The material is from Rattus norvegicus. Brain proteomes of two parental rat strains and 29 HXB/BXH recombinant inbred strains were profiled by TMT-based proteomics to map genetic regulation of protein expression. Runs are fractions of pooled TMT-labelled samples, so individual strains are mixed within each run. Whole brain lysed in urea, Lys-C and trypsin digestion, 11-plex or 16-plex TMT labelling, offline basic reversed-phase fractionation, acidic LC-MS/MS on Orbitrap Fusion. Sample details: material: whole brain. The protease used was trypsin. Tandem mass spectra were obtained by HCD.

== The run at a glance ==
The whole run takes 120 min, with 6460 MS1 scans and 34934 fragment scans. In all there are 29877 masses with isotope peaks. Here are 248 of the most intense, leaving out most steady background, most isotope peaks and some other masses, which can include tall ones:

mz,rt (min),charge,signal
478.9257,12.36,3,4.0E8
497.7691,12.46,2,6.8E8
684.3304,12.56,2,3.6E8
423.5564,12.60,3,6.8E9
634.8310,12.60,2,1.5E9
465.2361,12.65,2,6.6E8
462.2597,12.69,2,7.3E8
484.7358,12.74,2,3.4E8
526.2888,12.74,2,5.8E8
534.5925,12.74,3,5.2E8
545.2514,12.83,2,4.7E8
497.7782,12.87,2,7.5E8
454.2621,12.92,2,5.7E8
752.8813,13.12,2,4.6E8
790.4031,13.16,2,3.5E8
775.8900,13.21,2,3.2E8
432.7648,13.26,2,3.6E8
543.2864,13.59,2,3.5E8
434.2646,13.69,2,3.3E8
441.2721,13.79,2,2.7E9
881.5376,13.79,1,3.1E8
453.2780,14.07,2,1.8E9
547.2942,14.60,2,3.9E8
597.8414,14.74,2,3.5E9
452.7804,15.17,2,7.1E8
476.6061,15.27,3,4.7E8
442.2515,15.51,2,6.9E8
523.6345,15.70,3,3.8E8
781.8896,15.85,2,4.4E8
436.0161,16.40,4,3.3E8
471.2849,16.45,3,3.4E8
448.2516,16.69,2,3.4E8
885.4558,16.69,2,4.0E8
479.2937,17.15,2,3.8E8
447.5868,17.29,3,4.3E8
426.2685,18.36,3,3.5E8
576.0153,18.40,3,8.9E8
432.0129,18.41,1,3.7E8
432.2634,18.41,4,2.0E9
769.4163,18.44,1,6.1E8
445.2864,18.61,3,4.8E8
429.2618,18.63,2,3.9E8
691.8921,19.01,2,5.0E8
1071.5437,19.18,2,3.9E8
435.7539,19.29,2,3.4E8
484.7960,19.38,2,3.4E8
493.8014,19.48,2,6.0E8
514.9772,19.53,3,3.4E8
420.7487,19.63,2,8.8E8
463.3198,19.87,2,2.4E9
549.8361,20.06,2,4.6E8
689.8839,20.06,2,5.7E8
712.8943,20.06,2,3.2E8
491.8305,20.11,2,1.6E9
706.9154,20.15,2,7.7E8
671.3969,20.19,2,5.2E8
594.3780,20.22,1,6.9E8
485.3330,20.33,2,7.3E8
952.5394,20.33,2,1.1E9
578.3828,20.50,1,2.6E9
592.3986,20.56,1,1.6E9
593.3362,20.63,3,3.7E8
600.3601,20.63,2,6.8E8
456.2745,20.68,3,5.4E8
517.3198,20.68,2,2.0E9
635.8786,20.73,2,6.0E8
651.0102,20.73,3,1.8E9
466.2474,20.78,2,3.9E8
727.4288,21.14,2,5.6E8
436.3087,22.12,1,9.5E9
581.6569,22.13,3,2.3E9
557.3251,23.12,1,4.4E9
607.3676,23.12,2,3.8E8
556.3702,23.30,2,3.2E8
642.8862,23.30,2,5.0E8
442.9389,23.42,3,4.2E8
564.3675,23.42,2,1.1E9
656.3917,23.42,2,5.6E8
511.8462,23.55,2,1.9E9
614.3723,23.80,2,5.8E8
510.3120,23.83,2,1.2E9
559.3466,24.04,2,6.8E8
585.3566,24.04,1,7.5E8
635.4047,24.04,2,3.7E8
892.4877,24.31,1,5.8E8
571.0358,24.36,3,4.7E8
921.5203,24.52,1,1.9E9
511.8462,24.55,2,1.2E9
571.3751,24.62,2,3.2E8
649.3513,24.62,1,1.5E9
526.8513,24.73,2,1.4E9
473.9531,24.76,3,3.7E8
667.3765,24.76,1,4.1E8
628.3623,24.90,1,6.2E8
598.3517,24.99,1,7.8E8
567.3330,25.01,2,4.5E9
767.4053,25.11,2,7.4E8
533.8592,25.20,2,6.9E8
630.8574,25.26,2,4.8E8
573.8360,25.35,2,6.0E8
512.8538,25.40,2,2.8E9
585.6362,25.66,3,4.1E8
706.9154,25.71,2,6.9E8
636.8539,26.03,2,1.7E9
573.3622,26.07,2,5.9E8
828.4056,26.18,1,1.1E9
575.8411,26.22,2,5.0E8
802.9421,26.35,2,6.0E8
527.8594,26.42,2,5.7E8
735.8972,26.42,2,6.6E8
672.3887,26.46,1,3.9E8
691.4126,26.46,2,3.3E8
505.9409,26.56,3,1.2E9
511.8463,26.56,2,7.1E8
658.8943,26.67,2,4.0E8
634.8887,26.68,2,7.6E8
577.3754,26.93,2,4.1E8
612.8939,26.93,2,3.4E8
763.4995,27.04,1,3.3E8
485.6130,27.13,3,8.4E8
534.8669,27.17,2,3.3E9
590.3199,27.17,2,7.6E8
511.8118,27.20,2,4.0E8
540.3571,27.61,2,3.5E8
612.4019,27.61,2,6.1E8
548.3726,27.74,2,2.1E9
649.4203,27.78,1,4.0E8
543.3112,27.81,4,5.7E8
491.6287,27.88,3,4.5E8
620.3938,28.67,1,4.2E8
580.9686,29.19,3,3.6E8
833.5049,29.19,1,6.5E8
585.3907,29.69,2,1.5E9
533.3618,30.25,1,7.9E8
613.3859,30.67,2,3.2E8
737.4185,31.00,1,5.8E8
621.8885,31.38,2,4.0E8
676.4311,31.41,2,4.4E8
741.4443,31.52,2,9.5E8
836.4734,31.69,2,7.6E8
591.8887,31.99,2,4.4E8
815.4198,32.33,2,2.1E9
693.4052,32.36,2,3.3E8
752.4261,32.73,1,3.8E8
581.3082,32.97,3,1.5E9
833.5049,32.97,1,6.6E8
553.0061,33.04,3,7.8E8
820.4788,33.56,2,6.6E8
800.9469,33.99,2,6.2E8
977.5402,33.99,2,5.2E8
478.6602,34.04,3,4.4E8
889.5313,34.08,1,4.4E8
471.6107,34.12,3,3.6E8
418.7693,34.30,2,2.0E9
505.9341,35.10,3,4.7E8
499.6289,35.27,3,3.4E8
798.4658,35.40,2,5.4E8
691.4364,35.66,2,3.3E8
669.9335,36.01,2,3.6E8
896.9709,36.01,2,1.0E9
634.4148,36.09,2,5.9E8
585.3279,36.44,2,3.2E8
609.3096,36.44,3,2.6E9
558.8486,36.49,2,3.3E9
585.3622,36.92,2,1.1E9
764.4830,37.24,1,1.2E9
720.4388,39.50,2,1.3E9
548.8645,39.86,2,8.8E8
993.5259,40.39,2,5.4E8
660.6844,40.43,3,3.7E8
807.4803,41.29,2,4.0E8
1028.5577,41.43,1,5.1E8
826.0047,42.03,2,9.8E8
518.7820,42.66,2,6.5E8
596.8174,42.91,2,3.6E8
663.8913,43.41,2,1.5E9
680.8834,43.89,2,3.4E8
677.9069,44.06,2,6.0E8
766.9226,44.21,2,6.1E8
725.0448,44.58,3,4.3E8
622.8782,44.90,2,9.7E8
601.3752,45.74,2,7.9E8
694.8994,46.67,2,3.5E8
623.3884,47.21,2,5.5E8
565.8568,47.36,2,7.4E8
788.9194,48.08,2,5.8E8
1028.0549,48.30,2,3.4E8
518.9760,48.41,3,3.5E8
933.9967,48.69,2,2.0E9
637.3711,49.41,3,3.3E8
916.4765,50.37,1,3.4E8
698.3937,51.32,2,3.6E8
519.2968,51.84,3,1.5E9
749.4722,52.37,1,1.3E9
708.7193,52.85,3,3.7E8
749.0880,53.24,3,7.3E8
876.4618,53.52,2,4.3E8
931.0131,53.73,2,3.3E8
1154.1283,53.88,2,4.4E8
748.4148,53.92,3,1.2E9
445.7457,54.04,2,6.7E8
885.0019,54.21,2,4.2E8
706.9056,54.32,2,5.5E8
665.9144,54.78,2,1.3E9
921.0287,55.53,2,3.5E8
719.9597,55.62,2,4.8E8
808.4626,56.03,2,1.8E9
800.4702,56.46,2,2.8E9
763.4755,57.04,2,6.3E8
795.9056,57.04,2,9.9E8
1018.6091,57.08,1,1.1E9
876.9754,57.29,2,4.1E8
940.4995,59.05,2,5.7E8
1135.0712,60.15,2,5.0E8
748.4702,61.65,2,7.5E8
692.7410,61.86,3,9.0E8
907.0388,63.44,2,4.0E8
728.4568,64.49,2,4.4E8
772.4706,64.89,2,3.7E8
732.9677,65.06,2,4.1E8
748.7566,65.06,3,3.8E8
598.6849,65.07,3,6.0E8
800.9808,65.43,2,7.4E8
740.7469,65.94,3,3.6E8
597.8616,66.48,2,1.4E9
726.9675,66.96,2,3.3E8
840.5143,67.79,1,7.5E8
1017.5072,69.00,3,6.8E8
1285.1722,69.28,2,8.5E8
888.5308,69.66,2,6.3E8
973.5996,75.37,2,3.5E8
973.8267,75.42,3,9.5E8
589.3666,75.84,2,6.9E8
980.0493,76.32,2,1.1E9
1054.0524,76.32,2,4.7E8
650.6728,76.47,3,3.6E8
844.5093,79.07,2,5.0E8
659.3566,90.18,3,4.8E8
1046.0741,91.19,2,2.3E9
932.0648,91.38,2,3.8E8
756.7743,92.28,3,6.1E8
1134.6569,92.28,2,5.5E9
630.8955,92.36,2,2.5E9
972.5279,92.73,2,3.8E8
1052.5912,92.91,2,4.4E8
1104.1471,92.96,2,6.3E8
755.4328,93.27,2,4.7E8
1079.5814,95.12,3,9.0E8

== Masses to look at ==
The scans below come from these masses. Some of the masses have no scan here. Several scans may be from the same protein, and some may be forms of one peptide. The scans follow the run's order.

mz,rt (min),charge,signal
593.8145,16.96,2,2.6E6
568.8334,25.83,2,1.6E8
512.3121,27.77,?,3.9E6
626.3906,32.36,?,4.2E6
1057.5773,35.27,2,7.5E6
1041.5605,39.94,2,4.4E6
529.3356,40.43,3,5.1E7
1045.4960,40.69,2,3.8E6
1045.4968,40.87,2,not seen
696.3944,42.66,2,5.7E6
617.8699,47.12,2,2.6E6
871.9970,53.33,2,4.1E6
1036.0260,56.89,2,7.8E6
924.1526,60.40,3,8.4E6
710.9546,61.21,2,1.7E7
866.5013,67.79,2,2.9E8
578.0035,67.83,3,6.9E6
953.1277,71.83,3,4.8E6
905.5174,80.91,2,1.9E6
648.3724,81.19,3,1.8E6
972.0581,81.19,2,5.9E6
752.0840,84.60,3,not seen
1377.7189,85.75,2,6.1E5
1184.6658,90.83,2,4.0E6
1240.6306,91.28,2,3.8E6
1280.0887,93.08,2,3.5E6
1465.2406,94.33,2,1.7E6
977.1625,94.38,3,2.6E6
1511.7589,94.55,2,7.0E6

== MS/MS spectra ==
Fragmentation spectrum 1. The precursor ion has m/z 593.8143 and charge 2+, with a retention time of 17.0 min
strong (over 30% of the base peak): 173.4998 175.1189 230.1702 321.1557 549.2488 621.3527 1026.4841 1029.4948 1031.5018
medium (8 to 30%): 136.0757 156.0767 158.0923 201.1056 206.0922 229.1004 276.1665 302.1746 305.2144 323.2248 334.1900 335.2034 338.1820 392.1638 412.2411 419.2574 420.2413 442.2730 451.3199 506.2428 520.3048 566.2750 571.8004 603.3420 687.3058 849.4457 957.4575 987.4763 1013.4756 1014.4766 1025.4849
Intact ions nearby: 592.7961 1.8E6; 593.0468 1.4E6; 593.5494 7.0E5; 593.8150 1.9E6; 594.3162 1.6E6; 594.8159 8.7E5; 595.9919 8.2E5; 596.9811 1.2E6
Peak labels: 136.0757 is Y immonium, 158.0923 is y1-NH3, 175.1189 is y1, 305.2144 is whole tag, 321.1557 is y2-NH3, 338.1820 is y2, 392.1638 is internal PMY, 419.2574 is b1, 520.3048 is b2, 549.2488 is y4-NH3, 566.2750 is y4, 603.3420 is b3-H2O, 621.3527 is b3, 849.4457 is b5
Match: [TMTpro]-NTTPMYR [probable, 95%]
From: Cyclin-G-associated kinase (Gak, P97874)

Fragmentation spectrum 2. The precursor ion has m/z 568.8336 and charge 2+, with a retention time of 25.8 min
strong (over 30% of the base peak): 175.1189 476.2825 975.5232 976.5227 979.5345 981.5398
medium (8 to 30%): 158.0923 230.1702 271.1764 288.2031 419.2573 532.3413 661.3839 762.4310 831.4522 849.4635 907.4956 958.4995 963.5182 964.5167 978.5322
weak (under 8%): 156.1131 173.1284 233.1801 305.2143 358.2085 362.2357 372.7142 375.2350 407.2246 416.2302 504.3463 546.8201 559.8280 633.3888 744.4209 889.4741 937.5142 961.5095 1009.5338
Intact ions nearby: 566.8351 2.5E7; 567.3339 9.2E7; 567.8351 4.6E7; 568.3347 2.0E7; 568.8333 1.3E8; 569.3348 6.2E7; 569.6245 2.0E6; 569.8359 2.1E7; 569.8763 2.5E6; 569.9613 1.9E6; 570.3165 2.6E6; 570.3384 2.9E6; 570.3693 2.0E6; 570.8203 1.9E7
Peak labels: 158.0923 is y1-NH3, 175.1189 is y1, 271.1764 is y2-NH3, 288.2031 is y2, 305.2143 is whole tag, 358.2085 is y3-NH3, 362.2357 is b1, 375.2350 is y3, 419.2573 is b2, 476.2825 is y4, 504.3463 is a3, 532.3413 is b3, 559.8280 is precursor-H2O 2+, 633.3888 is a4, 661.3839 is b4, 744.4209 is b5-H2O, 762.4310 is b5, 831.4522 is b6-H2O, 849.4635 is b6
Match: [TMTpro]-GGLETSLR [confident, 99%]
From: Intercellular adhesion molecule 5 (Icam5, D4A435)

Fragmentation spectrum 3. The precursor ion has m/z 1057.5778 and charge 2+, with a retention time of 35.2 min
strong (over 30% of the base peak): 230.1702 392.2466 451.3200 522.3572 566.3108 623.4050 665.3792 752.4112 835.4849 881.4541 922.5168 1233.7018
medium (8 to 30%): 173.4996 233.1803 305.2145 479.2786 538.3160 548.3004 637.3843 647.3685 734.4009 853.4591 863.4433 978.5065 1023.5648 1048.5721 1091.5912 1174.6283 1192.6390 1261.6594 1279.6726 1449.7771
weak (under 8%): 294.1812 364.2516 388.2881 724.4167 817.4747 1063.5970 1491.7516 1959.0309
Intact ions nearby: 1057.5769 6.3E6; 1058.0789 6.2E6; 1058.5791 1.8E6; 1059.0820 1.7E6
Peak labels: 305.2145 is whole tag, 364.2516 is a1, 392.2466 is b1, 451.3200 is y1, 479.2786 is b2, 522.3572 is y2, 538.3160 is a3, 548.3004 is b3-H2O, 566.3108 is b3, 623.4050 is y3, 637.3843 is a4, 647.3685 is b4-H2O, 665.3792 is b4, 724.4167 is a5, 734.4009 is b5-H2O, 752.4112 is b5, 817.4747 is y5-H2O, 835.4849 is y5, 853.4591 is a6, 863.4433 is b6-H2O, 881.4541 is b6, 922.5168 is y6, 978.5065 is b7, 1023.5648 is y7, 1048.5721 is precursor-H2O 2+, 1063.5970 is a8, 1091.5912 is b8, 1174.6283 is b9-H2O, 1192.6390 is b9, 1233.7018 is y9, 1261.6594 is b10-H2O, 1279.6726 is b10, 1449.7771 is y11, 1491.7516 is b12
Match: [TMTpro]-SSSVSEPLTSPDTAK[TMTpro] [confident, 99%]
From: peptidylprolyl isomerase (Fkbp15, A0A8I5ZXY2)

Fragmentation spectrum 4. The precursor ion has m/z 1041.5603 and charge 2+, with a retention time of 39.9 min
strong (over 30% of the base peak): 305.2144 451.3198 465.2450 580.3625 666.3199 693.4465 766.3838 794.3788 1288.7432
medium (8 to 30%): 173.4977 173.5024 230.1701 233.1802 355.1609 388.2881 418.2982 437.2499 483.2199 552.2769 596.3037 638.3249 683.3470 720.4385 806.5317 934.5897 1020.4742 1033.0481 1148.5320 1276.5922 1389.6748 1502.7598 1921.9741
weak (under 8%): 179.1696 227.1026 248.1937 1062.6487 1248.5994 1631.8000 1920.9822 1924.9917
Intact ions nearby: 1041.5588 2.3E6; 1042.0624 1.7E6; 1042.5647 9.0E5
Peak labels: 227.1026 is internal PE, 305.2144 is whole tag, 355.1609 is internal QPE, 437.2499 is a1, 451.3198 is y1, 465.2450 is b1, 483.2199 is internal QPEQ, 552.2769 is b2, 580.3625 is y2, 596.3037 is internal PEQQI, 638.3249 is a3, 666.3199 is b3, 693.4465 is y3, 766.3838 is a4, 794.3788 is b4, 806.5317 is y4, 934.5897 is y5, 1020.4742 is b6, 1033.0481 is precursor-NH3 2+, 1062.6487 is y6, 1148.5320 is b7, 1248.5994 is a8, 1276.5922 is b8, 1288.7432 is y8, 1389.6748 is b9, 1502.7598 is b10, 1631.8000 is b11
Match: [TMTpro]-C[Carbamidomethyl]SNQPEQQILEK[TMTpro] [confident, 99%]
From: Tubulin-specific chaperone E (Tbce, Q5FVQ9)

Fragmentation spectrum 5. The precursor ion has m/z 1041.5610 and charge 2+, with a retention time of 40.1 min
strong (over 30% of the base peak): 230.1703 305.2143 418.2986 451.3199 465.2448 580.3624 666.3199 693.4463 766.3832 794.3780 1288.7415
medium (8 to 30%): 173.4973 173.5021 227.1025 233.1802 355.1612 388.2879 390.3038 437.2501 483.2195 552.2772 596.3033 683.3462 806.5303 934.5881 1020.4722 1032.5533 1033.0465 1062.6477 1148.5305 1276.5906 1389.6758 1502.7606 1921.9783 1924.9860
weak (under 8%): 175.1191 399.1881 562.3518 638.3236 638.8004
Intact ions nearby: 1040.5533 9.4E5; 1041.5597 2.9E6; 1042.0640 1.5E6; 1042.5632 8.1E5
The same precursor as scan 4 and at about the same time. Recurring here: scan 4's b10, y1, y2, y3, y4, y5, y6 and y8.
Peak labels: 227.1025 is internal PE, 305.2143 is whole tag, 355.1612 is internal QPE, 437.2501 is a1, 451.3199 is y1, 465.2448 is b1, 483.2195 is internal QPEQ, 552.2772 is b2, 562.3518 is y2-H2O, 580.3624 is y2, 596.3033 is internal PEQQI, 638.3236 is a3, 666.3199 is b3, 693.4463 is y3, 766.3832 is a4, 794.3780 is b4, 806.5303 is y4, 934.5881 is y5, 1020.4722 is b6, 1032.5533 is precursor-H2O 2+, 1033.0465 is precursor-NH3 2+, 1062.6477 is y6, 1148.5305 is b7, 1276.5906 is b8, 1288.7415 is y8, 1389.6758 is b9, 1502.7606 is b10
Match: [TMTpro]-C[Carbamidomethyl]SNQPEQQILEK[TMTpro] [confident, 99%]
From: Tubulin-specific chaperone E (Tbce, Q5FVQ9)

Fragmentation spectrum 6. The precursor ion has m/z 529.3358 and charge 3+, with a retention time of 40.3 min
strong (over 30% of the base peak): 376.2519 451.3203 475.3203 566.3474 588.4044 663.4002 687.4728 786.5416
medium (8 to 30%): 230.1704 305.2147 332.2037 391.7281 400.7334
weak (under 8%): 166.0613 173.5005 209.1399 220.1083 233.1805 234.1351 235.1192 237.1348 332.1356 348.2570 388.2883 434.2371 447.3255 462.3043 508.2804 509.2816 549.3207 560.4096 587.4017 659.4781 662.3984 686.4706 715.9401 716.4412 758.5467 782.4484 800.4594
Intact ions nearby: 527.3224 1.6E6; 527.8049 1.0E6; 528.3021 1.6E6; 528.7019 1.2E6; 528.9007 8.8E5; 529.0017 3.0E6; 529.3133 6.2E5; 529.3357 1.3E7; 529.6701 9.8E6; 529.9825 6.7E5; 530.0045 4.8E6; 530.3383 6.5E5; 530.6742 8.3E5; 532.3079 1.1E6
Peak labels: 209.1399 is internal VH-CO, 235.1192 is internal HP, 237.1348 is internal VH, 305.2147 is whole tag, 332.2037 is y3 2+, 348.2570 is a1, 376.2519 is b1, 391.7281 is y4-H2O 2+, 400.7334 is y4 2+, 447.3255 is a2, 451.3203 is y1, 462.3043 is b6 2+, 475.3203 is b2, 549.3207 is y2-NH3, 560.4096 is a3, 566.3474 is y2, 588.4044 is b3, 659.4781 is a4, 663.4002 is y3, 687.4728 is b4, 758.5467 is a5, 782.4484 is y4-H2O, 786.5416 is b5, 800.4594 is y4
Match: [TMTpro]-AVLVVHPDK[TMTpro] [confident, 99%]
From: Cyclin-G-associated kinase (Gak, P97874)

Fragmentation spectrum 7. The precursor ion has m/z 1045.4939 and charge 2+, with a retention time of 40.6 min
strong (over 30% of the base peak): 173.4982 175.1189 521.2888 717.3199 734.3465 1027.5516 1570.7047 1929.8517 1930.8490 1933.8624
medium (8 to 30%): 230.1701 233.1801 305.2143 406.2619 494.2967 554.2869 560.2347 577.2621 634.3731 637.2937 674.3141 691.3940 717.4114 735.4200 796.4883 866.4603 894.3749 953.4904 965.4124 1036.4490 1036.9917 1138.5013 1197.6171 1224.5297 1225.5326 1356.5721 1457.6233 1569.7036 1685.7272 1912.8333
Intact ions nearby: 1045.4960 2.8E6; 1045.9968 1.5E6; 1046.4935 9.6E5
Peak labels: 175.1189 is y1, 305.2143 is whole tag, 406.2619 is b1, 521.2888 is b2, 560.2347 is internal PPSYD, 634.3731 is b3, 637.2937 is y5, 717.3199 is y6-NH3, 717.4114 is b4-H2O, 734.3465 is y6, 735.4200 is b4, 866.4603 is b5, 894.3749 is y7, 953.4904 is b6, 965.4124 is y8, 1036.4490 is y9, 1036.9917 is precursor-NH3 2+, 1224.5297 is y11, 1225.5326 is y11 M+1, 1569.7036 is y14
Match: [TMTpro]-TDLTMSTAAC[Carbamidomethyl]PPSYDR [confident, 99%]
From: Sodium channel protein type 1 subunit alpha (Scn1a, P04774)

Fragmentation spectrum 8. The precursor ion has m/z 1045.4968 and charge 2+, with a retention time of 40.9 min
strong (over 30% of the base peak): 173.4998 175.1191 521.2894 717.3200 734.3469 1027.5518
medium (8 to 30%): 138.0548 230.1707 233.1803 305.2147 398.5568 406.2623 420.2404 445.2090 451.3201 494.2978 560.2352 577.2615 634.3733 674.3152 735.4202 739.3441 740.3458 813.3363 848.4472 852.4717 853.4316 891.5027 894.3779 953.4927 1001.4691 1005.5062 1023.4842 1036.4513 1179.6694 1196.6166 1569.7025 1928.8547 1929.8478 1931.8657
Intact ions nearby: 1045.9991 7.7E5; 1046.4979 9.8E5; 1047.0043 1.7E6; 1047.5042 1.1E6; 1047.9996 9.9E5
The same precursor as scan 7 and at about the same time. The peaks in common include scan 7's b3, b4, b6, y1, y6, y7, y9 and y14.
Peak labels: 175.1191 is y1, 305.2147 is whole tag, 406.2623 is b1, 445.2090 is internal PPSY, 521.2894 is b2, 560.2352 is internal PPSYD, 634.3733 is b3, 717.3200 is y6-NH3, 734.3469 is y6, 735.4202 is b4, 848.4472 is b5-H2O, 894.3779 is y7, 953.4927 is b6, 1036.4513 is y9, 1196.6166 is b9, 1569.7025 is y14
Match: [TMTpro]-TDLTMSTAAC[Carbamidomethyl]PPSYDR [confident, 99%]
From: Sodium channel protein type 1 subunit alpha (Scn1a, P04774)

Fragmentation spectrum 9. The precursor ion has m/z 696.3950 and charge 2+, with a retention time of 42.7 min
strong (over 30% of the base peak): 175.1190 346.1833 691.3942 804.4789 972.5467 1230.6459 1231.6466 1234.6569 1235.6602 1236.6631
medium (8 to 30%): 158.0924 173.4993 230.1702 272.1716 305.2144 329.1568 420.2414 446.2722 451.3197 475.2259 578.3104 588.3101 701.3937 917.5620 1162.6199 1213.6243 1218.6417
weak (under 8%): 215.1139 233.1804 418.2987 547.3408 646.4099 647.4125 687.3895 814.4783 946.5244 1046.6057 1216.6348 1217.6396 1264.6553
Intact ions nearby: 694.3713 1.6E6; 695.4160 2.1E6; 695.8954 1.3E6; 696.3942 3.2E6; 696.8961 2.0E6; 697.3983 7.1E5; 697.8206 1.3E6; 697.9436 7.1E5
Peak labels: 158.0924 is y1-NH3, 175.1190 is y1, 215.1139 is y2-NH3, 305.2144 is whole tag, 329.1568 is y4-NH3, 346.1833 is y4, 420.2414 is b1, 475.2259 is y5, 578.3104 is b3, 588.3101 is y6, 687.3895 is precursor-H2O 2+, 691.3942 is b4, 701.3937 is y7, 804.4789 is b5, 814.4783 is y8, 917.5620 is b6, 972.5467 is y10, 1046.6057 is b7
Match: [TMTpro]-DGTLLLEGGGR [confident, 99%]
From: Potassium voltage-gated channel subfamily KQT member 3 (Kcnq3, O88944)

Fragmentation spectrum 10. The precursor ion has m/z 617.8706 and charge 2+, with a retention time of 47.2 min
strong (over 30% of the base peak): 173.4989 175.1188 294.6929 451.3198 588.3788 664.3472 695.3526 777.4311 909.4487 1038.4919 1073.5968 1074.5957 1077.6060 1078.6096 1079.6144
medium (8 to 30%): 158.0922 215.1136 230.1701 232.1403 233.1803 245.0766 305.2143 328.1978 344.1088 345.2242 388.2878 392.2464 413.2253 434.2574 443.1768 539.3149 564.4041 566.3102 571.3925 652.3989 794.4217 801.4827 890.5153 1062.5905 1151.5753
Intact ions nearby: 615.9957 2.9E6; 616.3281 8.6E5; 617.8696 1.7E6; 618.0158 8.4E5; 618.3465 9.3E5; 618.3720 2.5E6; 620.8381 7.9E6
Peak labels: 158.0922 is y1-NH3, 175.1188 is y1, 215.1136 is y2-NH3, 232.1403 is y2, 305.2143 is whole tag, 328.1978 is y3-NH3, 345.2242 is y3, 434.2574 is b1, 571.3925 is y5, 664.3472 is b3, 777.4311 is b4, 801.4827 is y7, 890.5153 is b5
Match: [TMTpro]-ETELLLGR [confident, 99%]
From: AT-rich interactive domain-containing protein 4A (Arid4a, A0A0G2K094)

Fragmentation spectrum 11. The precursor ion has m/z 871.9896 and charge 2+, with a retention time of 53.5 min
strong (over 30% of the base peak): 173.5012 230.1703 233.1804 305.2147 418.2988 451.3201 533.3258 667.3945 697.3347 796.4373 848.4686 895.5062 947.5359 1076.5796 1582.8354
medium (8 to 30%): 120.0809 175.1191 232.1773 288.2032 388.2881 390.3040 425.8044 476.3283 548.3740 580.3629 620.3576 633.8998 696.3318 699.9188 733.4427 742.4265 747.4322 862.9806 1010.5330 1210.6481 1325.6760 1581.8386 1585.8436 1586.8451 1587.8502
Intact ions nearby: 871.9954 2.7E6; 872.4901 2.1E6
Peak labels: 305.2147 is whole tag, 390.3040 is a1, 418.2988 is b1, 451.3201 is y1, 533.3258 is b2, 580.3629 is y2, 620.3576 is b3, 667.3945 is y3, 733.4427 is b4, 796.4373 is y4, 848.4686 is b5, 862.9806 is precursor-H2O 2+, 895.5062 is y5, 947.5359 is b6, 1010.5330 is y6, 1076.5796 is b7, 1210.6481 is y8, 1325.6760 is y9
Match: [TMTpro]-LDSLDVESEK[TMTpro] [confident, 99%]
From: Kelch repeat and BTB domain containing 7 (Kbtbd7, A0A8I6AT07)

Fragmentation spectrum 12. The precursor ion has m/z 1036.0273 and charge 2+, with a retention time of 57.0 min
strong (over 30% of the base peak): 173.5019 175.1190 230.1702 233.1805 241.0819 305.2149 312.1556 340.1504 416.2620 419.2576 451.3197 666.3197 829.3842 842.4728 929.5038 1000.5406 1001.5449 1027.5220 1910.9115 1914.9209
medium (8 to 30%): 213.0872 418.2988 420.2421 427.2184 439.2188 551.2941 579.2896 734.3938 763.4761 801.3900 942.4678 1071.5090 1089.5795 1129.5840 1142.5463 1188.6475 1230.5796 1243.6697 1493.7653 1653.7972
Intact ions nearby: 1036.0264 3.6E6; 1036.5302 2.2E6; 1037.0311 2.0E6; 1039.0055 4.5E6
Peak labels: 175.1190 is y1, 305.2149 is whole tag, 416.2620 is y3, 419.2576 is b1, 427.2184 is internal PSLE, 551.2941 is a2, 579.2896 is b2, 666.3197 is b3, 801.3900 is a4, 829.3842 is b4, 842.4728 is y7, 929.5038 is y8, 942.4678 is b5, 1000.5406 is y9, 1001.5449 is y9 M+1, 1027.5220 is precursor-NH3 2+, 1071.5090 is b6, 1129.5840 is y10, 1142.5463 is b7
Match: [TMTpro]-NC[Carbamidomethyl]SYLEASPSLEQLR [confident, 99%]
From: Arginine--tRNA ligase, cytoplasmic (Rars1, P40329)

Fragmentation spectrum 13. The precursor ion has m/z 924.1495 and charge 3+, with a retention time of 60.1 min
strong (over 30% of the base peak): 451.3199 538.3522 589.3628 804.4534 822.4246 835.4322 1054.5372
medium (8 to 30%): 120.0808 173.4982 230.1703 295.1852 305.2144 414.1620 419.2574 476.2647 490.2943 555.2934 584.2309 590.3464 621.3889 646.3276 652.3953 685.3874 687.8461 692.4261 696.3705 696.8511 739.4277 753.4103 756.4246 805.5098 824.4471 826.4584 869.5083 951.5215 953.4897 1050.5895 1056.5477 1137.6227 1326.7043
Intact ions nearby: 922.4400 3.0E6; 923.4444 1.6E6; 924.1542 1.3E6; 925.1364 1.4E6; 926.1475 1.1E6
Peak labels: 120.0808 is F immonium, 305.2144 is whole tag, 419.2574 is b1, 451.3199 is y1, 490.2943 is b2, 538.3522 is y2, 589.3628 is b3, 621.3889 is y3-CH4SO, 685.3874 is y3, 692.4261 is y4-CH4SO, 756.4246 is y4, 804.4534 is b5, 805.5098 is y5-CH4SO, 869.5083 is y5, 951.5215 is b6, 1050.5895 is b7, 1137.6227 is b8
Match: [TMTpro]-NAVSQFVSSM[Oxidation]SASADVLAM[Oxidation]SK[TMTpro] [confident, 99%]
From: Cytochrome b-c1 complex subunit Rieske, mitochondrial (Uqcrfs1, P20788)

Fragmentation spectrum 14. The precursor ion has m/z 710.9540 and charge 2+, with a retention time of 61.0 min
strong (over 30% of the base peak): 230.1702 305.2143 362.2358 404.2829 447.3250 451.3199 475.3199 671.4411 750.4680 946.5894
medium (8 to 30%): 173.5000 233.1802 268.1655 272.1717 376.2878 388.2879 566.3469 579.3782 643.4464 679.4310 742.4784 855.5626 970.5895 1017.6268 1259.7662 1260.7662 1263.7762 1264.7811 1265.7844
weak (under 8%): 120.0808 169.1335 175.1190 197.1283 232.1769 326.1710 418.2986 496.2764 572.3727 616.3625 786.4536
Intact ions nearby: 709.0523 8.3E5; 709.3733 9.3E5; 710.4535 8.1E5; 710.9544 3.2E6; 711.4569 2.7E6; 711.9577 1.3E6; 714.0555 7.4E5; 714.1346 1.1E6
Peak labels: 169.1335 is internal PV-CO, 197.1283 is internal PV, 268.1655 is internal PVA, 305.2143 is whole tag, 362.2358 is b1, 447.3250 is a2, 451.3199 is y1, 475.3199 is b2, 496.2764 is internal PVALD, 566.3469 is y2, 572.3727 is b3, 643.4464 is a4, 671.4411 is b4, 679.4310 is y3, 742.4784 is b5, 750.4680 is y4, 855.5626 is b6, 946.5894 is y6, 970.5895 is b7
Match: [TMTpro]-GLPVALDK[TMTpro] [confident, 99%]
From: RNA transcription, translation and transport factor protein (Rtraf, A0A8I6GBA2)

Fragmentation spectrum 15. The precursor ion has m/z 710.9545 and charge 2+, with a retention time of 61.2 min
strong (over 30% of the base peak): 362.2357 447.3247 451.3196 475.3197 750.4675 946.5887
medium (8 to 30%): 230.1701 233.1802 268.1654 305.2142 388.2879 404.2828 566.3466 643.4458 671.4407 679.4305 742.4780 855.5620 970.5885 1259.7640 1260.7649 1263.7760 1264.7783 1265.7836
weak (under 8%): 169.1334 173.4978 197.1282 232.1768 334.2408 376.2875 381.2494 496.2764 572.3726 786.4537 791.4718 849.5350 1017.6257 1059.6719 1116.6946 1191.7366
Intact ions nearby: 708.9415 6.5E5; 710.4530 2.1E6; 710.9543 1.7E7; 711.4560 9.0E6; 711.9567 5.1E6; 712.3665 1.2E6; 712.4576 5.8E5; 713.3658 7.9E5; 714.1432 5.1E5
The same precursor as scan 14 and at about the same time. The peaks in common include scan 14's b5, b6, b7, y1, y2, y3, y4 and y6.
Peak labels: 169.1334 is internal PV-CO, 197.1282 is internal PV, 268.1654 is internal PVA, 305.2142 is whole tag, 334.2408 is a1, 362.2357 is b1, 381.2494 is internal LPVA, 447.3247 is a2, 451.3196 is y1, 475.3197 is b2, 496.2764 is internal PVALD, 566.3466 is y2, 572.3726 is b3, 643.4458 is a4, 671.4407 is b4, 679.4305 is y3, 742.4780 is b5, 750.4675 is y4, 849.5350 is y5, 855.5620 is b6, 946.5887 is y6, 970.5885 is b7, 1059.6719 is y7
Match: [TMTpro]-GLPVALDK[TMTpro] [confident, 99%]
From: RNA transcription, translation and transport factor protein (Rtraf, A0A8I6GBA2)

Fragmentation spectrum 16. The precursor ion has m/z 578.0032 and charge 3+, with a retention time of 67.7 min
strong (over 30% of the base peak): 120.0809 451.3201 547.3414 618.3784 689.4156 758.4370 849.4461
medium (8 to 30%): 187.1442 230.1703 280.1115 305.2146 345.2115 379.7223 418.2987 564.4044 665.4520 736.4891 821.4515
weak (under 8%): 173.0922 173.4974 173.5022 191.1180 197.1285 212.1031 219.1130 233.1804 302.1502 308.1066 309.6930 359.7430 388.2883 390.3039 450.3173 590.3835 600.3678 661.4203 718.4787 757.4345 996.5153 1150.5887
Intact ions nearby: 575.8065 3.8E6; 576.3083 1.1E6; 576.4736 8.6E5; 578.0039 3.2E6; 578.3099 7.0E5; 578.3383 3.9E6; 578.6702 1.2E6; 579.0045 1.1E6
Peak labels: 120.0809 is F immonium, 173.0922 is internal AT, 191.1180 is internal FA-CO, 219.1130 is internal FA, 280.1115 is internal C[Carbamidomethyl]F-CO, 305.2146 is whole tag, 308.1066 is internal C[Carbamidomethyl]F, 359.7430 is y4-H2O 2+, 390.3039 is a1, 418.2987 is b1, 451.3201 is y1, 547.3414 is b2, 564.4044 is y2, 590.3835 is a3, 600.3678 is b3-H2O, 618.3784 is b3, 661.4203 is a4, 665.4520 is y3, 689.4156 is b4, 718.4787 is y4-H2O, 736.4891 is y4, 821.4515 is a5, 849.4461 is b5, 996.5153 is b6, 1150.5887 is b8-H2O
Match: [TMTpro]-IEAAC[Carbamidomethyl]FATIK[TMTpro] [confident, 99%]
From: Isocitrate dehydrogenase [NAD] subunit alpha, mitochondrial (Idh3a, Q99NA5)

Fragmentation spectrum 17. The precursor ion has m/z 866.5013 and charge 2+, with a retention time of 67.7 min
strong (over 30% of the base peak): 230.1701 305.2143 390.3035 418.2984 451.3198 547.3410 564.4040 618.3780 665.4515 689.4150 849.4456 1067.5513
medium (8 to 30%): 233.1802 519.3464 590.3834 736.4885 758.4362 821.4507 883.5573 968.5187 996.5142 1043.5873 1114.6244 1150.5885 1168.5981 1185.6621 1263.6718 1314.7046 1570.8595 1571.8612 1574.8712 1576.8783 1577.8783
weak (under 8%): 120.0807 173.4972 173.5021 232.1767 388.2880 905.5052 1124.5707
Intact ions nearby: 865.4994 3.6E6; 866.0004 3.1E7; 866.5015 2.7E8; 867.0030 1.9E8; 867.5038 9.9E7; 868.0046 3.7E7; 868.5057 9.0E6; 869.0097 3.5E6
Same neutral mass as scan 16, at another charge and at about the same time. Shared peaks include that scan's b3, b4, b5, b6, y1, y2, y3 and y4.
Peak labels: 120.0807 is F immonium, 305.2143 is whole tag, 390.3035 is a1, 418.2984 is b1, 451.3198 is y1, 519.3464 is a2, 547.3410 is b2, 564.4040 is y2, 590.3834 is a3, 618.3780 is b3, 665.4515 is y3, 689.4150 is b4, 736.4885 is y4, 821.4507 is a5, 849.4456 is b5, 883.5573 is y5, 968.5187 is a6, 996.5142 is b6, 1043.5873 is y6, 1067.5513 is b7, 1114.6244 is y7, 1150.5885 is b8-H2O, 1168.5981 is b8, 1185.6621 is y8, 1263.6718 is b9-H2O, 1314.7046 is y9
Match: [TMTpro]-IEAAC[Carbamidomethyl]FATIK[TMTpro] [confident, 99%]
From: Isocitrate dehydrogenase [NAD] subunit alpha, mitochondrial (Idh3a, Q99NA5)

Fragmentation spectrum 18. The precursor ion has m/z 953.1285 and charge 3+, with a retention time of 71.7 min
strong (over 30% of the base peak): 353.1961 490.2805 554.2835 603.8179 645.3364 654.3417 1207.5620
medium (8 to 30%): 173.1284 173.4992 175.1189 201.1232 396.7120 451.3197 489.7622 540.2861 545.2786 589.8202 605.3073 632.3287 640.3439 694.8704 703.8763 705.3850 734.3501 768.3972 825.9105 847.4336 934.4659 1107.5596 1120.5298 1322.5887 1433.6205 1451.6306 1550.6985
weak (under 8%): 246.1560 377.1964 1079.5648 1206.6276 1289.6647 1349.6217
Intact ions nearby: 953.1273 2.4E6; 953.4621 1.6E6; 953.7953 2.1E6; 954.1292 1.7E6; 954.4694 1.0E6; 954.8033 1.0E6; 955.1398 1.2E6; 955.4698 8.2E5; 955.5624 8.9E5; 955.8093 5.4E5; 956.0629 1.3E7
Peak labels: 173.1284 is internal VT-CO, 175.1189 is y1, 201.1232 is internal VT, 246.1560 is y2, 353.1961 is b3 2+, 377.1964 is y3, 396.7120 is b4 2+, 489.7622 is b6 2+, 490.2805 is y4, 545.2786 is b7-H2O 2+, 554.2835 is b7 2+, 603.8179 is b8 2+, 605.3073 is y5, 645.3364 is b9-H2O 2+, 654.3417 is b9 2+, 694.8704 is b10-H2O 2+, 703.8763 is b10 2+, 705.3850 is b3, 734.3501 is y6, 768.3972 is b11 2+, 825.9105 is b12 2+, 847.4336 is y7, 934.4659 is y8, 1079.5648 is a7, 1107.5596 is b7, 1120.5298 is y10, 1206.6276 is b8, 1207.5620 is y11, 1289.6647 is b9-H2O, 1322.5887 is y12, 1433.6205 is y13-H2O, 1451.6306 is y13, 1550.6985 is y14
Match: [TMTpro]-REDSVSEVTVEDSGESLEDLMAR [confident, 99%]
From: Ubiquitin-like modifier-activating enzyme 5 (Uba5, Q5M7A4)

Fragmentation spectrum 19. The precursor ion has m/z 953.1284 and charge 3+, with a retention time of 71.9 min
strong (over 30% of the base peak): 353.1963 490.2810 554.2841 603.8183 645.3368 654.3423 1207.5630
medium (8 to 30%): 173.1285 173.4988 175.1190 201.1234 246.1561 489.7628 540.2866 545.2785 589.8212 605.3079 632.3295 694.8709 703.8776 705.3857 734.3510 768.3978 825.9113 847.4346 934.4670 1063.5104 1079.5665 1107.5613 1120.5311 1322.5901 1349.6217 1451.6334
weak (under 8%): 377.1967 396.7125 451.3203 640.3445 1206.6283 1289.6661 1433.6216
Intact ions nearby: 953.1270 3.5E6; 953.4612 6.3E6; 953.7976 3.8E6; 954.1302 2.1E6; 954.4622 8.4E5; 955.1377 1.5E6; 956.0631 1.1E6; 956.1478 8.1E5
Same precursor as scan 18 and at about the same time. Recurring here: that scan's y5, y6, y7, y8, y10, y11, y12 and y13.
Peak labels: 173.1285 is internal VT-CO, 175.1190 is y1, 201.1234 is internal VT, 246.1561 is y2, 353.1963 is b3 2+, 377.1967 is y3, 396.7125 is b4 2+, 489.7628 is b6 2+, 490.2810 is y4, 545.2785 is b7-H2O 2+, 554.2841 is b7 2+, 603.8183 is b8 2+, 605.3079 is y5, 645.3368 is b9-H2O 2+, 654.3423 is b9 2+, 694.8709 is b10-H2O 2+, 703.8776 is b10 2+, 705.3857 is b3, 734.3510 is y6, 768.3978 is b11 2+, 825.9113 is b12 2+, 847.4346 is y7, 934.4670 is y8, 1063.5104 is y9, 1079.5665 is a7, 1107.5613 is b7, 1120.5311 is y10, 1206.6283 is b8, 1207.5630 is y11, 1289.6661 is b9-H2O, 1322.5901 is y12, 1433.6216 is y13-H2O, 1451.6334 is y13
Match: [TMTpro]-REDSVSEVTVEDSGESLEDLMAR [confident, 99%]
From: Ubiquitin-like modifier-activating enzyme 5 (Uba5, Q5M7A4)

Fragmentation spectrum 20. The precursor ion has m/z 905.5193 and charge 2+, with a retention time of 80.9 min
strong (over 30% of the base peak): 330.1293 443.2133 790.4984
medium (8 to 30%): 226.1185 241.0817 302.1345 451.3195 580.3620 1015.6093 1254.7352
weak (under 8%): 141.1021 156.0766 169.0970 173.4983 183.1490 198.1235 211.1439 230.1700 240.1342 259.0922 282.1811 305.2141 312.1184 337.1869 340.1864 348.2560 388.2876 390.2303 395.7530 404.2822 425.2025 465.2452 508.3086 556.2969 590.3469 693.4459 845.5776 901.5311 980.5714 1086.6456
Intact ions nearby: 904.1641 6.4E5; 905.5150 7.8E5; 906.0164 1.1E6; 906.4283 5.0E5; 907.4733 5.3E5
Peak labels: 141.1021 is internal PA-CO, 169.0970 is internal PA, 183.1490 is internal LP-CO, 198.1235 is internal PQ-CO, 211.1439 is internal LP, 226.1185 is internal PQ, 240.1342 is internal PAA, 241.0817 is b2-H2O, 259.0922 is b2, 282.1811 is internal LPA, 302.1345 is a3, 305.2141 is whole tag, 312.1184 is b3-H2O, 330.1293 is b3, 337.1869 is internal PAAP, 340.1864 is internal PLE, 425.2025 is b4-H2O, 443.2133 is b4, 451.3195 is y1, 465.2452 is internal PAAPQ, 556.2969 is b5, 580.3620 is y2, 693.4459 is y3, 790.4984 is y4, 901.5311 is y5-NH3, 1015.6093 is y6, 1086.6456 is y7, 1254.7352 is y9
Match: [Acetyl]-TDALLPAAPQPLEK[TMTpro] [confident, 99%]
From: Rhophilin-2 (Rhpn2, D4A8N7)

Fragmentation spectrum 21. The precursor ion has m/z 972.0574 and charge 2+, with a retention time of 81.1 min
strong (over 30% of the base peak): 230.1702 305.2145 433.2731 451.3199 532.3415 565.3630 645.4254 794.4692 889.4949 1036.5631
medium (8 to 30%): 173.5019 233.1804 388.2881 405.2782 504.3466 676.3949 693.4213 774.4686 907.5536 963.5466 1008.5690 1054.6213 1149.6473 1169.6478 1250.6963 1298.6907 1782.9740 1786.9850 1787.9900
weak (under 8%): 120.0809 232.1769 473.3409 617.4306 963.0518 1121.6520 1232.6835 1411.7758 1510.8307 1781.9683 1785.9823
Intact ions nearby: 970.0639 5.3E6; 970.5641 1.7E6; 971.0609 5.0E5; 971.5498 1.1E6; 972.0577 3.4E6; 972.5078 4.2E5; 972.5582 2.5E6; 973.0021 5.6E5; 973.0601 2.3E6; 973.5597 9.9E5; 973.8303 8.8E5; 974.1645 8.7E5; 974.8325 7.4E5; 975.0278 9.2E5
Peak labels: 120.0809 is F immonium, 305.2145 is whole tag, 405.2782 is a1, 433.2731 is b1, 451.3199 is y1, 504.3466 is a2, 532.3415 is b2, 565.3630 is y2, 617.4306 is a3, 645.4254 is b3, 676.3949 is y3-NH3, 693.4213 is y3, 774.4686 is b4, 794.4692 is y4, 889.4949 is b5, 907.5536 is y5, 963.0518 is precursor-H2O 2+, 963.5466 is precursor-NH3 2+, 1008.5690 is a6, 1036.5631 is b6, 1054.6213 is y6, 1121.6520 is a7, 1149.6473 is b7, 1169.6478 is y7, 1232.6835 is b8-H2O, 1250.6963 is b8, 1298.6907 is y8, 1411.7758 is y9, 1510.8307 is y10
Match: [TMTpro]-QVIEDFITQNK[TMTpro] [confident, 99%]
From: DnaJ homolog subfamily C member 16 (Dnajc16, Q5FVM7)

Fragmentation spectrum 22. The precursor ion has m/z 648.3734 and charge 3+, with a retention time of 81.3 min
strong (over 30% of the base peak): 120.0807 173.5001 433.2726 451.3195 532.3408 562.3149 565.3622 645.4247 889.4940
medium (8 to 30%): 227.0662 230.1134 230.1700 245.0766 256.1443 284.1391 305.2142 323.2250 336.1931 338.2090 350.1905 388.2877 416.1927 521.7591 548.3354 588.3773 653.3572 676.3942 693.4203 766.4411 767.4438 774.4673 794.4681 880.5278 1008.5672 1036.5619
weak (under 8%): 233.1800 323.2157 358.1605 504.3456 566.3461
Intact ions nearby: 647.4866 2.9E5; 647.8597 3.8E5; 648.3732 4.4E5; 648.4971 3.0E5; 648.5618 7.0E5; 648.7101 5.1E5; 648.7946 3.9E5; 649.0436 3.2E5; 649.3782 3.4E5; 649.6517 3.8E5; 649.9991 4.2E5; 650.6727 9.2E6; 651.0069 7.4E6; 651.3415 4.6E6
The same neutral mass as scan 21, at another charge and at about the same time. Recurring here: scan 21's b3, b4, b5, b6, y1, y2, y3 and y4.
Peak labels: 120.0807 is F immonium, 227.0662 is internal ED-H2O, 230.1134 is internal TQ, 245.0766 is internal ED, 305.2142 is whole tag, 358.1605 is internal IED, 433.2726 is b1, 451.3195 is y1, 504.3456 is a2, 532.3408 is b2, 548.3354 is y2-NH3, 565.3622 is y2, 645.4247 is b3, 676.3942 is y3-NH3, 693.4203 is y3, 774.4673 is b4, 794.4681 is y4, 889.4940 is b5, 1008.5672 is a6, 1036.5619 is b6
Match: [TMTpro]-QVIEDFITQNK[TMTpro] [confident, 99%]
From: DnaJ homolog subfamily C member 16 (Dnajc16, Q5FVM7)

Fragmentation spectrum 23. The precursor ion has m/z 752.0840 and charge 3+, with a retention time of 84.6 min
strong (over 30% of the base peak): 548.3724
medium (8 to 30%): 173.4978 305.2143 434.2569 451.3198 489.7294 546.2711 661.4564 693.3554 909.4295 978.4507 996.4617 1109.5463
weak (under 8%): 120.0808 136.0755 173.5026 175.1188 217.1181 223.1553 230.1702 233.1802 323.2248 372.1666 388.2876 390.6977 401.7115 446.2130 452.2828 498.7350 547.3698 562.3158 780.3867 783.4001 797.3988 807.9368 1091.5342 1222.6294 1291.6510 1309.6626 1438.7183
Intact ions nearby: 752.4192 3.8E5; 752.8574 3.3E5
Peak labels: 120.0808 is F immonium, 305.2143 is whole tag, 372.1666 is internal SFH, 434.2569 is b1, 451.3198 is y1, 548.3724 is y2, 562.3158 is b2, 661.4564 is y3, 693.3554 is b3, 780.3867 is b4, 797.3988 is b11 2+, 909.4295 is b5, 978.4507 is b6-H2O, 996.4617 is b6, 1091.5342 is b7-H2O, 1109.5463 is b7, 1222.6294 is b8, 1291.6510 is b9-H2O, 1309.6626 is b9, 1438.7183 is b10-H2O
Match: [TMTpro]-EQMSESILSFHIPK[TMTpro] [confident, 99%]
From: Type II inositol 3,4-bisphosphate 4-phosphatase (Inpp4b, Q9QWG5)

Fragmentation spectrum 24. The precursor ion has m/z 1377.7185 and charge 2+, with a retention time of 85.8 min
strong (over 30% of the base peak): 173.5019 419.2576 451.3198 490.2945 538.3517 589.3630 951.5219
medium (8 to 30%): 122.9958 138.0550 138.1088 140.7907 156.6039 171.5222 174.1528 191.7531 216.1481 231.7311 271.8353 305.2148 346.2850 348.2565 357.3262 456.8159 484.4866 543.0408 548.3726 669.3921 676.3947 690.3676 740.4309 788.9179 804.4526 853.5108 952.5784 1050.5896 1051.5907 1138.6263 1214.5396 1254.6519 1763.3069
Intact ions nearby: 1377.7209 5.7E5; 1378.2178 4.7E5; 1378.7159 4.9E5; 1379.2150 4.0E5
Compared with scan 13, this peptide measures about 16.00 Da lighter. The peaks in common include that scan's b1, b2, b3, b5, b6, b7, y1 and y2. Moved by the same mass: that scan's y3 to 669.3921, y4 to 740.4309, y5 to 853.5108.
Peak labels: 305.2148 is whole tag, 419.2576 is b1, 451.3198 is y1, 490.2945 is b2, 538.3517 is y2, 589.3630 is b3, 669.3921 is y3, 676.3947 is b4, 740.4309 is y4, 804.4526 is b5, 853.5108 is y5, 951.5219 is b6, 952.5784 is y6, 1050.5896 is b7
Match: [TMTpro]-NAVSQFVSSM[Oxidation]SASADVLAMSK[TMTpro] [confident, 99%]
From: Cytochrome b-c1 complex subunit Rieske, mitochondrial (Uqcrfs1, P20788)

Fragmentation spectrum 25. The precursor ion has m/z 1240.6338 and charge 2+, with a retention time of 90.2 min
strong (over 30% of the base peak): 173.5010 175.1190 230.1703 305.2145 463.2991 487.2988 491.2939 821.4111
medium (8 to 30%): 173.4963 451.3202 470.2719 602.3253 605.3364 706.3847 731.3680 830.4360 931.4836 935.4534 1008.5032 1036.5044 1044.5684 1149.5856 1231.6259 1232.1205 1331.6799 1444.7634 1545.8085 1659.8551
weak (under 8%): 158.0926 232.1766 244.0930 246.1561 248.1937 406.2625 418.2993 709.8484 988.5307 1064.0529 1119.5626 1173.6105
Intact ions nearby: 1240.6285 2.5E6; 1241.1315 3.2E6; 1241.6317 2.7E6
Peak labels: 158.0926 is y1-NH3, 175.1190 is y1, 244.0930 is internal DQ, 246.1561 is y2, 305.2145 is whole tag, 463.2991 is a1, 470.2719 is y4-NH3, 487.2988 is y4, 491.2939 is b1, 602.3253 is y5, 605.3364 is b2, 706.3847 is b3, 731.3680 is y6, 821.4111 is b4, 830.4360 is y7, 931.4836 is y8, 935.4534 is b5, 1008.5032 is a6, 1036.5044 is b6, 1044.5684 is y9, 1149.5856 is b7, 1173.6105 is y10, 1231.6259 is precursor-H2O 2+, 1232.1205 is precursor-NH3 2+, 1331.6799 is y12, 1444.7634 is y13, 1545.8085 is y14, 1659.8551 is y15
Match: [TMTpro]-WNTDNTLGTEITVEDQLAR [confident, 99%]
From: Non-selective voltage-gated ion channel VDAC1 (Vdac1, Q9Z2L0)

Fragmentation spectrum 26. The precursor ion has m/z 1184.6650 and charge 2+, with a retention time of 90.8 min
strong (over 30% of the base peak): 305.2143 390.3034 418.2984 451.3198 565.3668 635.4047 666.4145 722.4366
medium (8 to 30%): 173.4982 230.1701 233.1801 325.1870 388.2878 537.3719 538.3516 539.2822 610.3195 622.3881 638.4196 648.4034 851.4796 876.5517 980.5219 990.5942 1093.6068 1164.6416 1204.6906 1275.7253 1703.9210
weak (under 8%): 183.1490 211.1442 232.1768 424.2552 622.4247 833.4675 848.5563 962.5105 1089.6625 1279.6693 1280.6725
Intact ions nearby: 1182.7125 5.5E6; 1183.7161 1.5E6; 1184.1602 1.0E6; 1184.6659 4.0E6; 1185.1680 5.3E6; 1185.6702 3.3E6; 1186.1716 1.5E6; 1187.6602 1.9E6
Peak labels: 183.1490 is internal PL-CO, 211.1442 is internal PL, 305.2143 is whole tag, 325.1870 is internal PLN, 390.3034 is a1, 418.2984 is b1, 424.2552 is internal PLNV, 451.3198 is y1, 537.3719 is a2, 538.3516 is y2, 539.2822 is internal PLNVD, 565.3668 is b2, 610.3195 is internal PLNVDA, 635.4047 is y3, 638.4196 is a3, 648.4034 is b3-H2O, 666.4145 is b3, 722.4366 is y4, 833.4675 is y5-H2O, 848.5563 is a5, 851.4796 is y5, 876.5517 is b5, 962.5105 is y6-H2O, 980.5219 is y6, 990.5942 is b6, 1089.6625 is b7, 1093.6068 is y7, 1164.6416 is y8, 1204.6906 is b8, 1275.7253 is b9, 1279.6693 is y9, 1280.6725 is y9 M+1
Match: [TMTpro]-LFTPLNVDAIEESPSK[TMTpro] [confident, 99%]
From: Potassium voltage-gated channel subfamily KQT member 3 (Kcnq3, O88944)

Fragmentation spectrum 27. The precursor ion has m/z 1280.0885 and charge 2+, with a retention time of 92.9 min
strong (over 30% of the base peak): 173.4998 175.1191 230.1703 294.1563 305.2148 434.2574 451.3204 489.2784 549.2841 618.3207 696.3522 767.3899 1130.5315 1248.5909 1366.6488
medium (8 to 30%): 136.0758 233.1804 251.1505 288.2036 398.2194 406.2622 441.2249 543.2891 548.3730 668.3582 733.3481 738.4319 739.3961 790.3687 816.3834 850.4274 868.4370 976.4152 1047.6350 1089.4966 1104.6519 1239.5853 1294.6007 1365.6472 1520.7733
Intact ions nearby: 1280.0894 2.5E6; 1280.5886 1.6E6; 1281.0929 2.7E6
Peak labels: 136.0758 is Y immonium, 175.1191 is y1, 288.2036 is y2, 305.2148 is whole tag, 406.2622 is a1, 434.2574 is b1, 489.2784 is y4, 549.2841 is b2, 618.3207 is y5, 668.3582 is a3, 696.3522 is b3, 733.3481 is y6, 739.3961 is a4, 767.3899 is b4, 816.3834 is y7-CH4SO, 850.4274 is b5-H2O, 868.4370 is b5, 976.4152 is y8-CH4SO, 1089.4966 is y9-CH4SO, 1130.5315 is b7, 1365.6472 is y11-CH4SO, 1366.6488 is y11-CH4SO M+1
Match: [TMTpro]-EDFATFDYILC[Carbamidomethyl]M[Oxidation]DESNLR [confident, 99%]
From: Low molecular weight phosphotyrosine protein phosphatase (Acp1, P41498)

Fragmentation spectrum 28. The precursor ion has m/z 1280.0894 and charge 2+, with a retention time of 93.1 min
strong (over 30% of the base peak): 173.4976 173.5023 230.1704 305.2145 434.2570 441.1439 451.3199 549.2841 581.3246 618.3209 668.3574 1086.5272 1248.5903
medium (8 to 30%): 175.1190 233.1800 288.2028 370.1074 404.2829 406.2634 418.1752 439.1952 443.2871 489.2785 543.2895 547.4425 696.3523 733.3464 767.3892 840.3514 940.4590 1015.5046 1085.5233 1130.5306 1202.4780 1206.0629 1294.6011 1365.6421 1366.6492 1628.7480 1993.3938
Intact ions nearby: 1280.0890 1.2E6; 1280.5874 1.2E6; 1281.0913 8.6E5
The same precursor as scan 27 and at about the same time. Shared peaks include scan 27's b3, b4, b7, y1, y2, y4, y5 and y6.
Peak labels: 175.1190 is y1, 288.2028 is y2, 305.2145 is whole tag, 406.2634 is a1, 434.2570 is b1, 489.2785 is y4, 549.2841 is b2, 618.3209 is y5, 668.3574 is a3, 696.3523 is b3, 733.3464 is y6, 767.3892 is b4, 1015.5046 is b6, 1130.5306 is b7, 1365.6421 is y11-CH4SO, 1366.6492 is y11-CH4SO M+1
Match: [TMTpro]-EDFATFDYILC[Carbamidomethyl]M[Oxidation]DESNLR [confident, 99%]
From: Low molecular weight phosphotyrosine protein phosphatase (Acp1, P41498)

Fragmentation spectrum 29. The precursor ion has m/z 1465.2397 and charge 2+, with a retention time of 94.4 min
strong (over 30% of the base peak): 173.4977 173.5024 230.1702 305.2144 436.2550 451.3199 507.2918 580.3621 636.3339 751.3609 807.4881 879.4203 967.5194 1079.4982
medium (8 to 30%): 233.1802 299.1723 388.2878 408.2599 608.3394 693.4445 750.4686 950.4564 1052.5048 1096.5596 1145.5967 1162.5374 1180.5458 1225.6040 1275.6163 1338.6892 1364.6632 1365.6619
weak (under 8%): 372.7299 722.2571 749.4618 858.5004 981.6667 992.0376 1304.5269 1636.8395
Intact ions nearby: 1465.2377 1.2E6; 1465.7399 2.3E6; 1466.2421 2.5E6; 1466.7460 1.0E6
Peak labels: 299.1723 is internal IAN, 305.2144 is whole tag, 408.2599 is a1, 436.2550 is b1, 451.3199 is y1, 507.2918 is b2, 580.3621 is y2, 608.3394 is a3, 636.3339 is b3, 693.4445 is y3, 750.4686 is y4, 751.3609 is b4, 807.4881 is y5, 879.4203 is b5, 950.4564 is b6, 967.5194 is y6, 1079.4982 is b7, 1096.5596 is y7, 1162.5374 is b8-H2O, 1180.5458 is b8, 1225.6040 is y8, 1275.6163 is b9-H2O, 1338.6892 is y9, 1364.6632 is b10, 1365.6619 is b10 M+1, 1636.8395 is y12
Match: [TMTpro]-MAEDQAETIANLIEEC[Carbamidomethyl]GGLEK[TMTpro] [confident, 99%]
From: Karyopherin subunit alpha 4 (Kpna4, F7FQB8)

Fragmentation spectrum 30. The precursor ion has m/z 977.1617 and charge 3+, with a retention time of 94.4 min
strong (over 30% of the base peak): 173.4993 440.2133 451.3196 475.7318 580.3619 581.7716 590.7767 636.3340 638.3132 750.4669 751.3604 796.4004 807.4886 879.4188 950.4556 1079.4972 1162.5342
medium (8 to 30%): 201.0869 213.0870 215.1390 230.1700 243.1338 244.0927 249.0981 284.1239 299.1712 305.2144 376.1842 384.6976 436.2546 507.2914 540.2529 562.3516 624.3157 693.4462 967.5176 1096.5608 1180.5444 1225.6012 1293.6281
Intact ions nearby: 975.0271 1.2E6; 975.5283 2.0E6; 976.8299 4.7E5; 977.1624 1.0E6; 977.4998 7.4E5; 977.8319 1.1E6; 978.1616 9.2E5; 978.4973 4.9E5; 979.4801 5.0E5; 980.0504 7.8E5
The same neutral mass as scan 29, at another charge and at about the same time. Recurring here: scan 29's y1, y2, y3, y4, y5, y6, y7 and y8.
Peak labels: 201.0869 is internal AE, 215.1390 is internal TI, 243.1338 is internal IE, 244.0927 is internal DQ, 299.1712 is internal IAN, 305.2144 is whole tag, 436.2546 is b1, 451.3196 is y1, 507.2914 is b2, 562.3516 is y2-H2O, 580.3619 is y2, 636.3340 is b3, 693.4462 is y3, 750.4669 is y4, 751.3604 is b4, 807.4886 is y5, 879.4188 is b5, 950.4556 is b6, 967.5176 is y6, 1079.4972 is b7, 1096.5608 is y7, 1162.5342 is b8-H2O, 1180.5444 is b8, 1225.6012 is y8, 1293.6281 is b9
Match: [TMTpro]-MAEDQAETIANLIEEC[Carbamidomethyl]GGLEK[TMTpro] [confident, 99%]
From: Karyopherin subunit alpha 4 (Kpna4, F7FQB8)

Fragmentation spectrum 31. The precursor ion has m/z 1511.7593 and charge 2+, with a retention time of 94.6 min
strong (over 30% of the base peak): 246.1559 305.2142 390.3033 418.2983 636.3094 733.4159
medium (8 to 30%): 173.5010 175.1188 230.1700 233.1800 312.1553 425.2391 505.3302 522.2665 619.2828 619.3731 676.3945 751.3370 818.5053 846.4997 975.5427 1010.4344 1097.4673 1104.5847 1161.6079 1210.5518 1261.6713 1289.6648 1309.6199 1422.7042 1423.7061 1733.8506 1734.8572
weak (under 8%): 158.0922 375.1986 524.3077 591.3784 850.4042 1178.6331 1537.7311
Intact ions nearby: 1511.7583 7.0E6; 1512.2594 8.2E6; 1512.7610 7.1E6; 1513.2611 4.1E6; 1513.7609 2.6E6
Peak labels: 158.0922 is y1-NH3, 175.1188 is y1, 246.1559 is y2, 305.2142 is whole tag, 312.1553 is internal PVD, 375.1986 is y3, 390.3033 is a1, 418.2983 is b1, 425.2391 is internal PVDL, 505.3302 is b2, 522.2665 is y4, 524.3077 is internal PVDLV, 591.3784 is a3, 619.2828 is y5-NH3, 619.3731 is b3, 636.3094 is y5, 676.3945 is b4, 733.4159 is b5, 751.3370 is y6, 818.5053 is a6, 846.4997 is b6, 850.4042 is y7, 975.5427 is b7, 1010.4344 is y8, 1097.4673 is y9, 1104.5847 is b8, 1161.6079 is b9, 1210.5518 is y10, 1261.6713 is a10, 1289.6648 is b10, 1309.6199 is y11, 1422.7042 is y12, 1423.7061 is y12 M+1, 1537.7311 is y13, 1733.8506 is y15, 1734.8572 is y15 M+1
Match: [TMTpro]-ISNGGLEEGQPVDLVLSC[Carbamidomethyl]VDNFEAR [possible, 50%] / [TMTpro]-LSNGGLEEGQPVDLVLSC[Carbamidomethyl]VDNFEAR [possible, 50%]
Leucine and isoleucine cannot be told apart here.
From: Ubiquitin-like modifier-activating enzyme 5 (Uba5, Q5M7A4)

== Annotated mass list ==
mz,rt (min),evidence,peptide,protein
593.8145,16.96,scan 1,[TMTpro]-NTTPMYR,Gak
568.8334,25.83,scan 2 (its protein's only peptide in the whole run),[TMTpro]-GGLETSLR,Icam5 (rests on one peptide)
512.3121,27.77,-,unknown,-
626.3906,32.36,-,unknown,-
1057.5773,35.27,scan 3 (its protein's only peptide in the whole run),[TMTpro]-SSSVSEPLTSPDTAK[TMTpro],Fkbp15 (rests on one peptide)
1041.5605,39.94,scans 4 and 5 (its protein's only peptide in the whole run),[TMTpro]-C[Carbamidomethyl]SNQPEQQILEK[TMTpro],Tbce (rests on one peptide)
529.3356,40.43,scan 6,[TMTpro]-AVLVVHPDK[TMTpro],Gak
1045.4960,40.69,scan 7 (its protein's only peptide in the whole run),[TMTpro]-TDLTMSTAAC[Carbamidomethyl]PPSYDR,Scn1a (rests on one peptide)
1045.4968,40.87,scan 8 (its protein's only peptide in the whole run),[TMTpro]-TDLTMSTAAC[Carbamidomethyl]PPSYDR,Scn1a (rests on one peptide)
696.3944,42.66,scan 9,[TMTpro]-DGTLLLEGGGR,Kcnq3
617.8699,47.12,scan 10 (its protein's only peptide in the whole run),[TMTpro]-ETELLLGR,Arid4a (rests on one peptide)
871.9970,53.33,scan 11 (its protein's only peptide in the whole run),[TMTpro]-LDSLDVESEK[TMTpro],Kbtbd7 (rests on one peptide)
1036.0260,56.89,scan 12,[TMTpro]-NC[Carbamidomethyl]SYLEASPSLEQLR,Rars1
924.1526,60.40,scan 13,[TMTpro]-NAVSQFVSSM[Oxidation]SASADVLAM[Oxidation]SK[TMTpro],Uqcrfs1
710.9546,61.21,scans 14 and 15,[TMTpro]-GLPVALDK[TMTpro],Rtraf
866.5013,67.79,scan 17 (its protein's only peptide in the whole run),[TMTpro]-IEAAC[Carbamidomethyl]FATIK[TMTpro],Idh3a (rests on one peptide)
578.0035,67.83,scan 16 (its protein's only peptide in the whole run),[TMTpro]-IEAAC[Carbamidomethyl]FATIK[TMTpro],Idh3a (rests on one peptide)
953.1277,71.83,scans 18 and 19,[TMTpro]-REDSVSEVTVEDSGESLEDLMAR,Uba5
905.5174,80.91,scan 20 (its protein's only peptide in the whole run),[Acetyl]-TDALLPAAPQPLEK[TMTpro],Rhpn2 (rests on one peptide)
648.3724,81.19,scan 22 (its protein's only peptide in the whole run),[TMTpro]-QVIEDFITQNK[TMTpro],Dnajc16 (rests on one peptide)
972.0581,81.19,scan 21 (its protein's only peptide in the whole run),[TMTpro]-QVIEDFITQNK[TMTpro],Dnajc16 (rests on one peptide)
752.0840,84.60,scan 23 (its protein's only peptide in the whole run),[TMTpro]-EQMSESILSFHIPK[TMTpro],Inpp4b (rests on one peptide)
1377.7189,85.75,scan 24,[TMTpro]-NAVSQFVSSM[Oxidation]SASADVLAMSK[TMTpro],Uqcrfs1
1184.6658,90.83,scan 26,[TMTpro]-LFTPLNVDAIEESPSK[TMTpro],Kcnq3
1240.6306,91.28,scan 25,[TMTpro]-WNTDNTLGTEITVEDQLAR,Vdac1
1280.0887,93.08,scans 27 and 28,[TMTpro]-EDFATFDYILC[Carbamidomethyl]M[Oxidation]DESNLR,Acp1
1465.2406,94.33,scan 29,[TMTpro]-MAEDQAETIANLIEEC[Carbamidomethyl]GGLEK[TMTpro],Kpna4
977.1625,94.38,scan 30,[TMTpro]-MAEDQAETIANLIEEC[Carbamidomethyl]GGLEK[TMTpro],Kpna4
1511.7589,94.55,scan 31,[TMTpro]-ISNGGLEEGQPVDLVLSC[Carbamidomethyl]VDNFEAR (I or L uncertain),Uba5

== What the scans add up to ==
- Scans 1 and 6: 2 peptides of Cyclin-G-associated kinase (Gak, P97874). These scans cover residues 221-227 and 1264-1272 of its 1305 residues.
- Scans 9 and 26: 2 peptides of Potassium voltage-gated channel subfamily KQT member 3 (Kcnq3, O88944). These scans cover residues 65-75 and 445-460 of its 873 residues.
- Scans 18, 19 and 31: 2 peptides of Ubiquitin-like modifier-activating enzyme 5 (Uba5, Q5M7A4). These scans cover residues 162-186 and 377-399 of its 403 residues.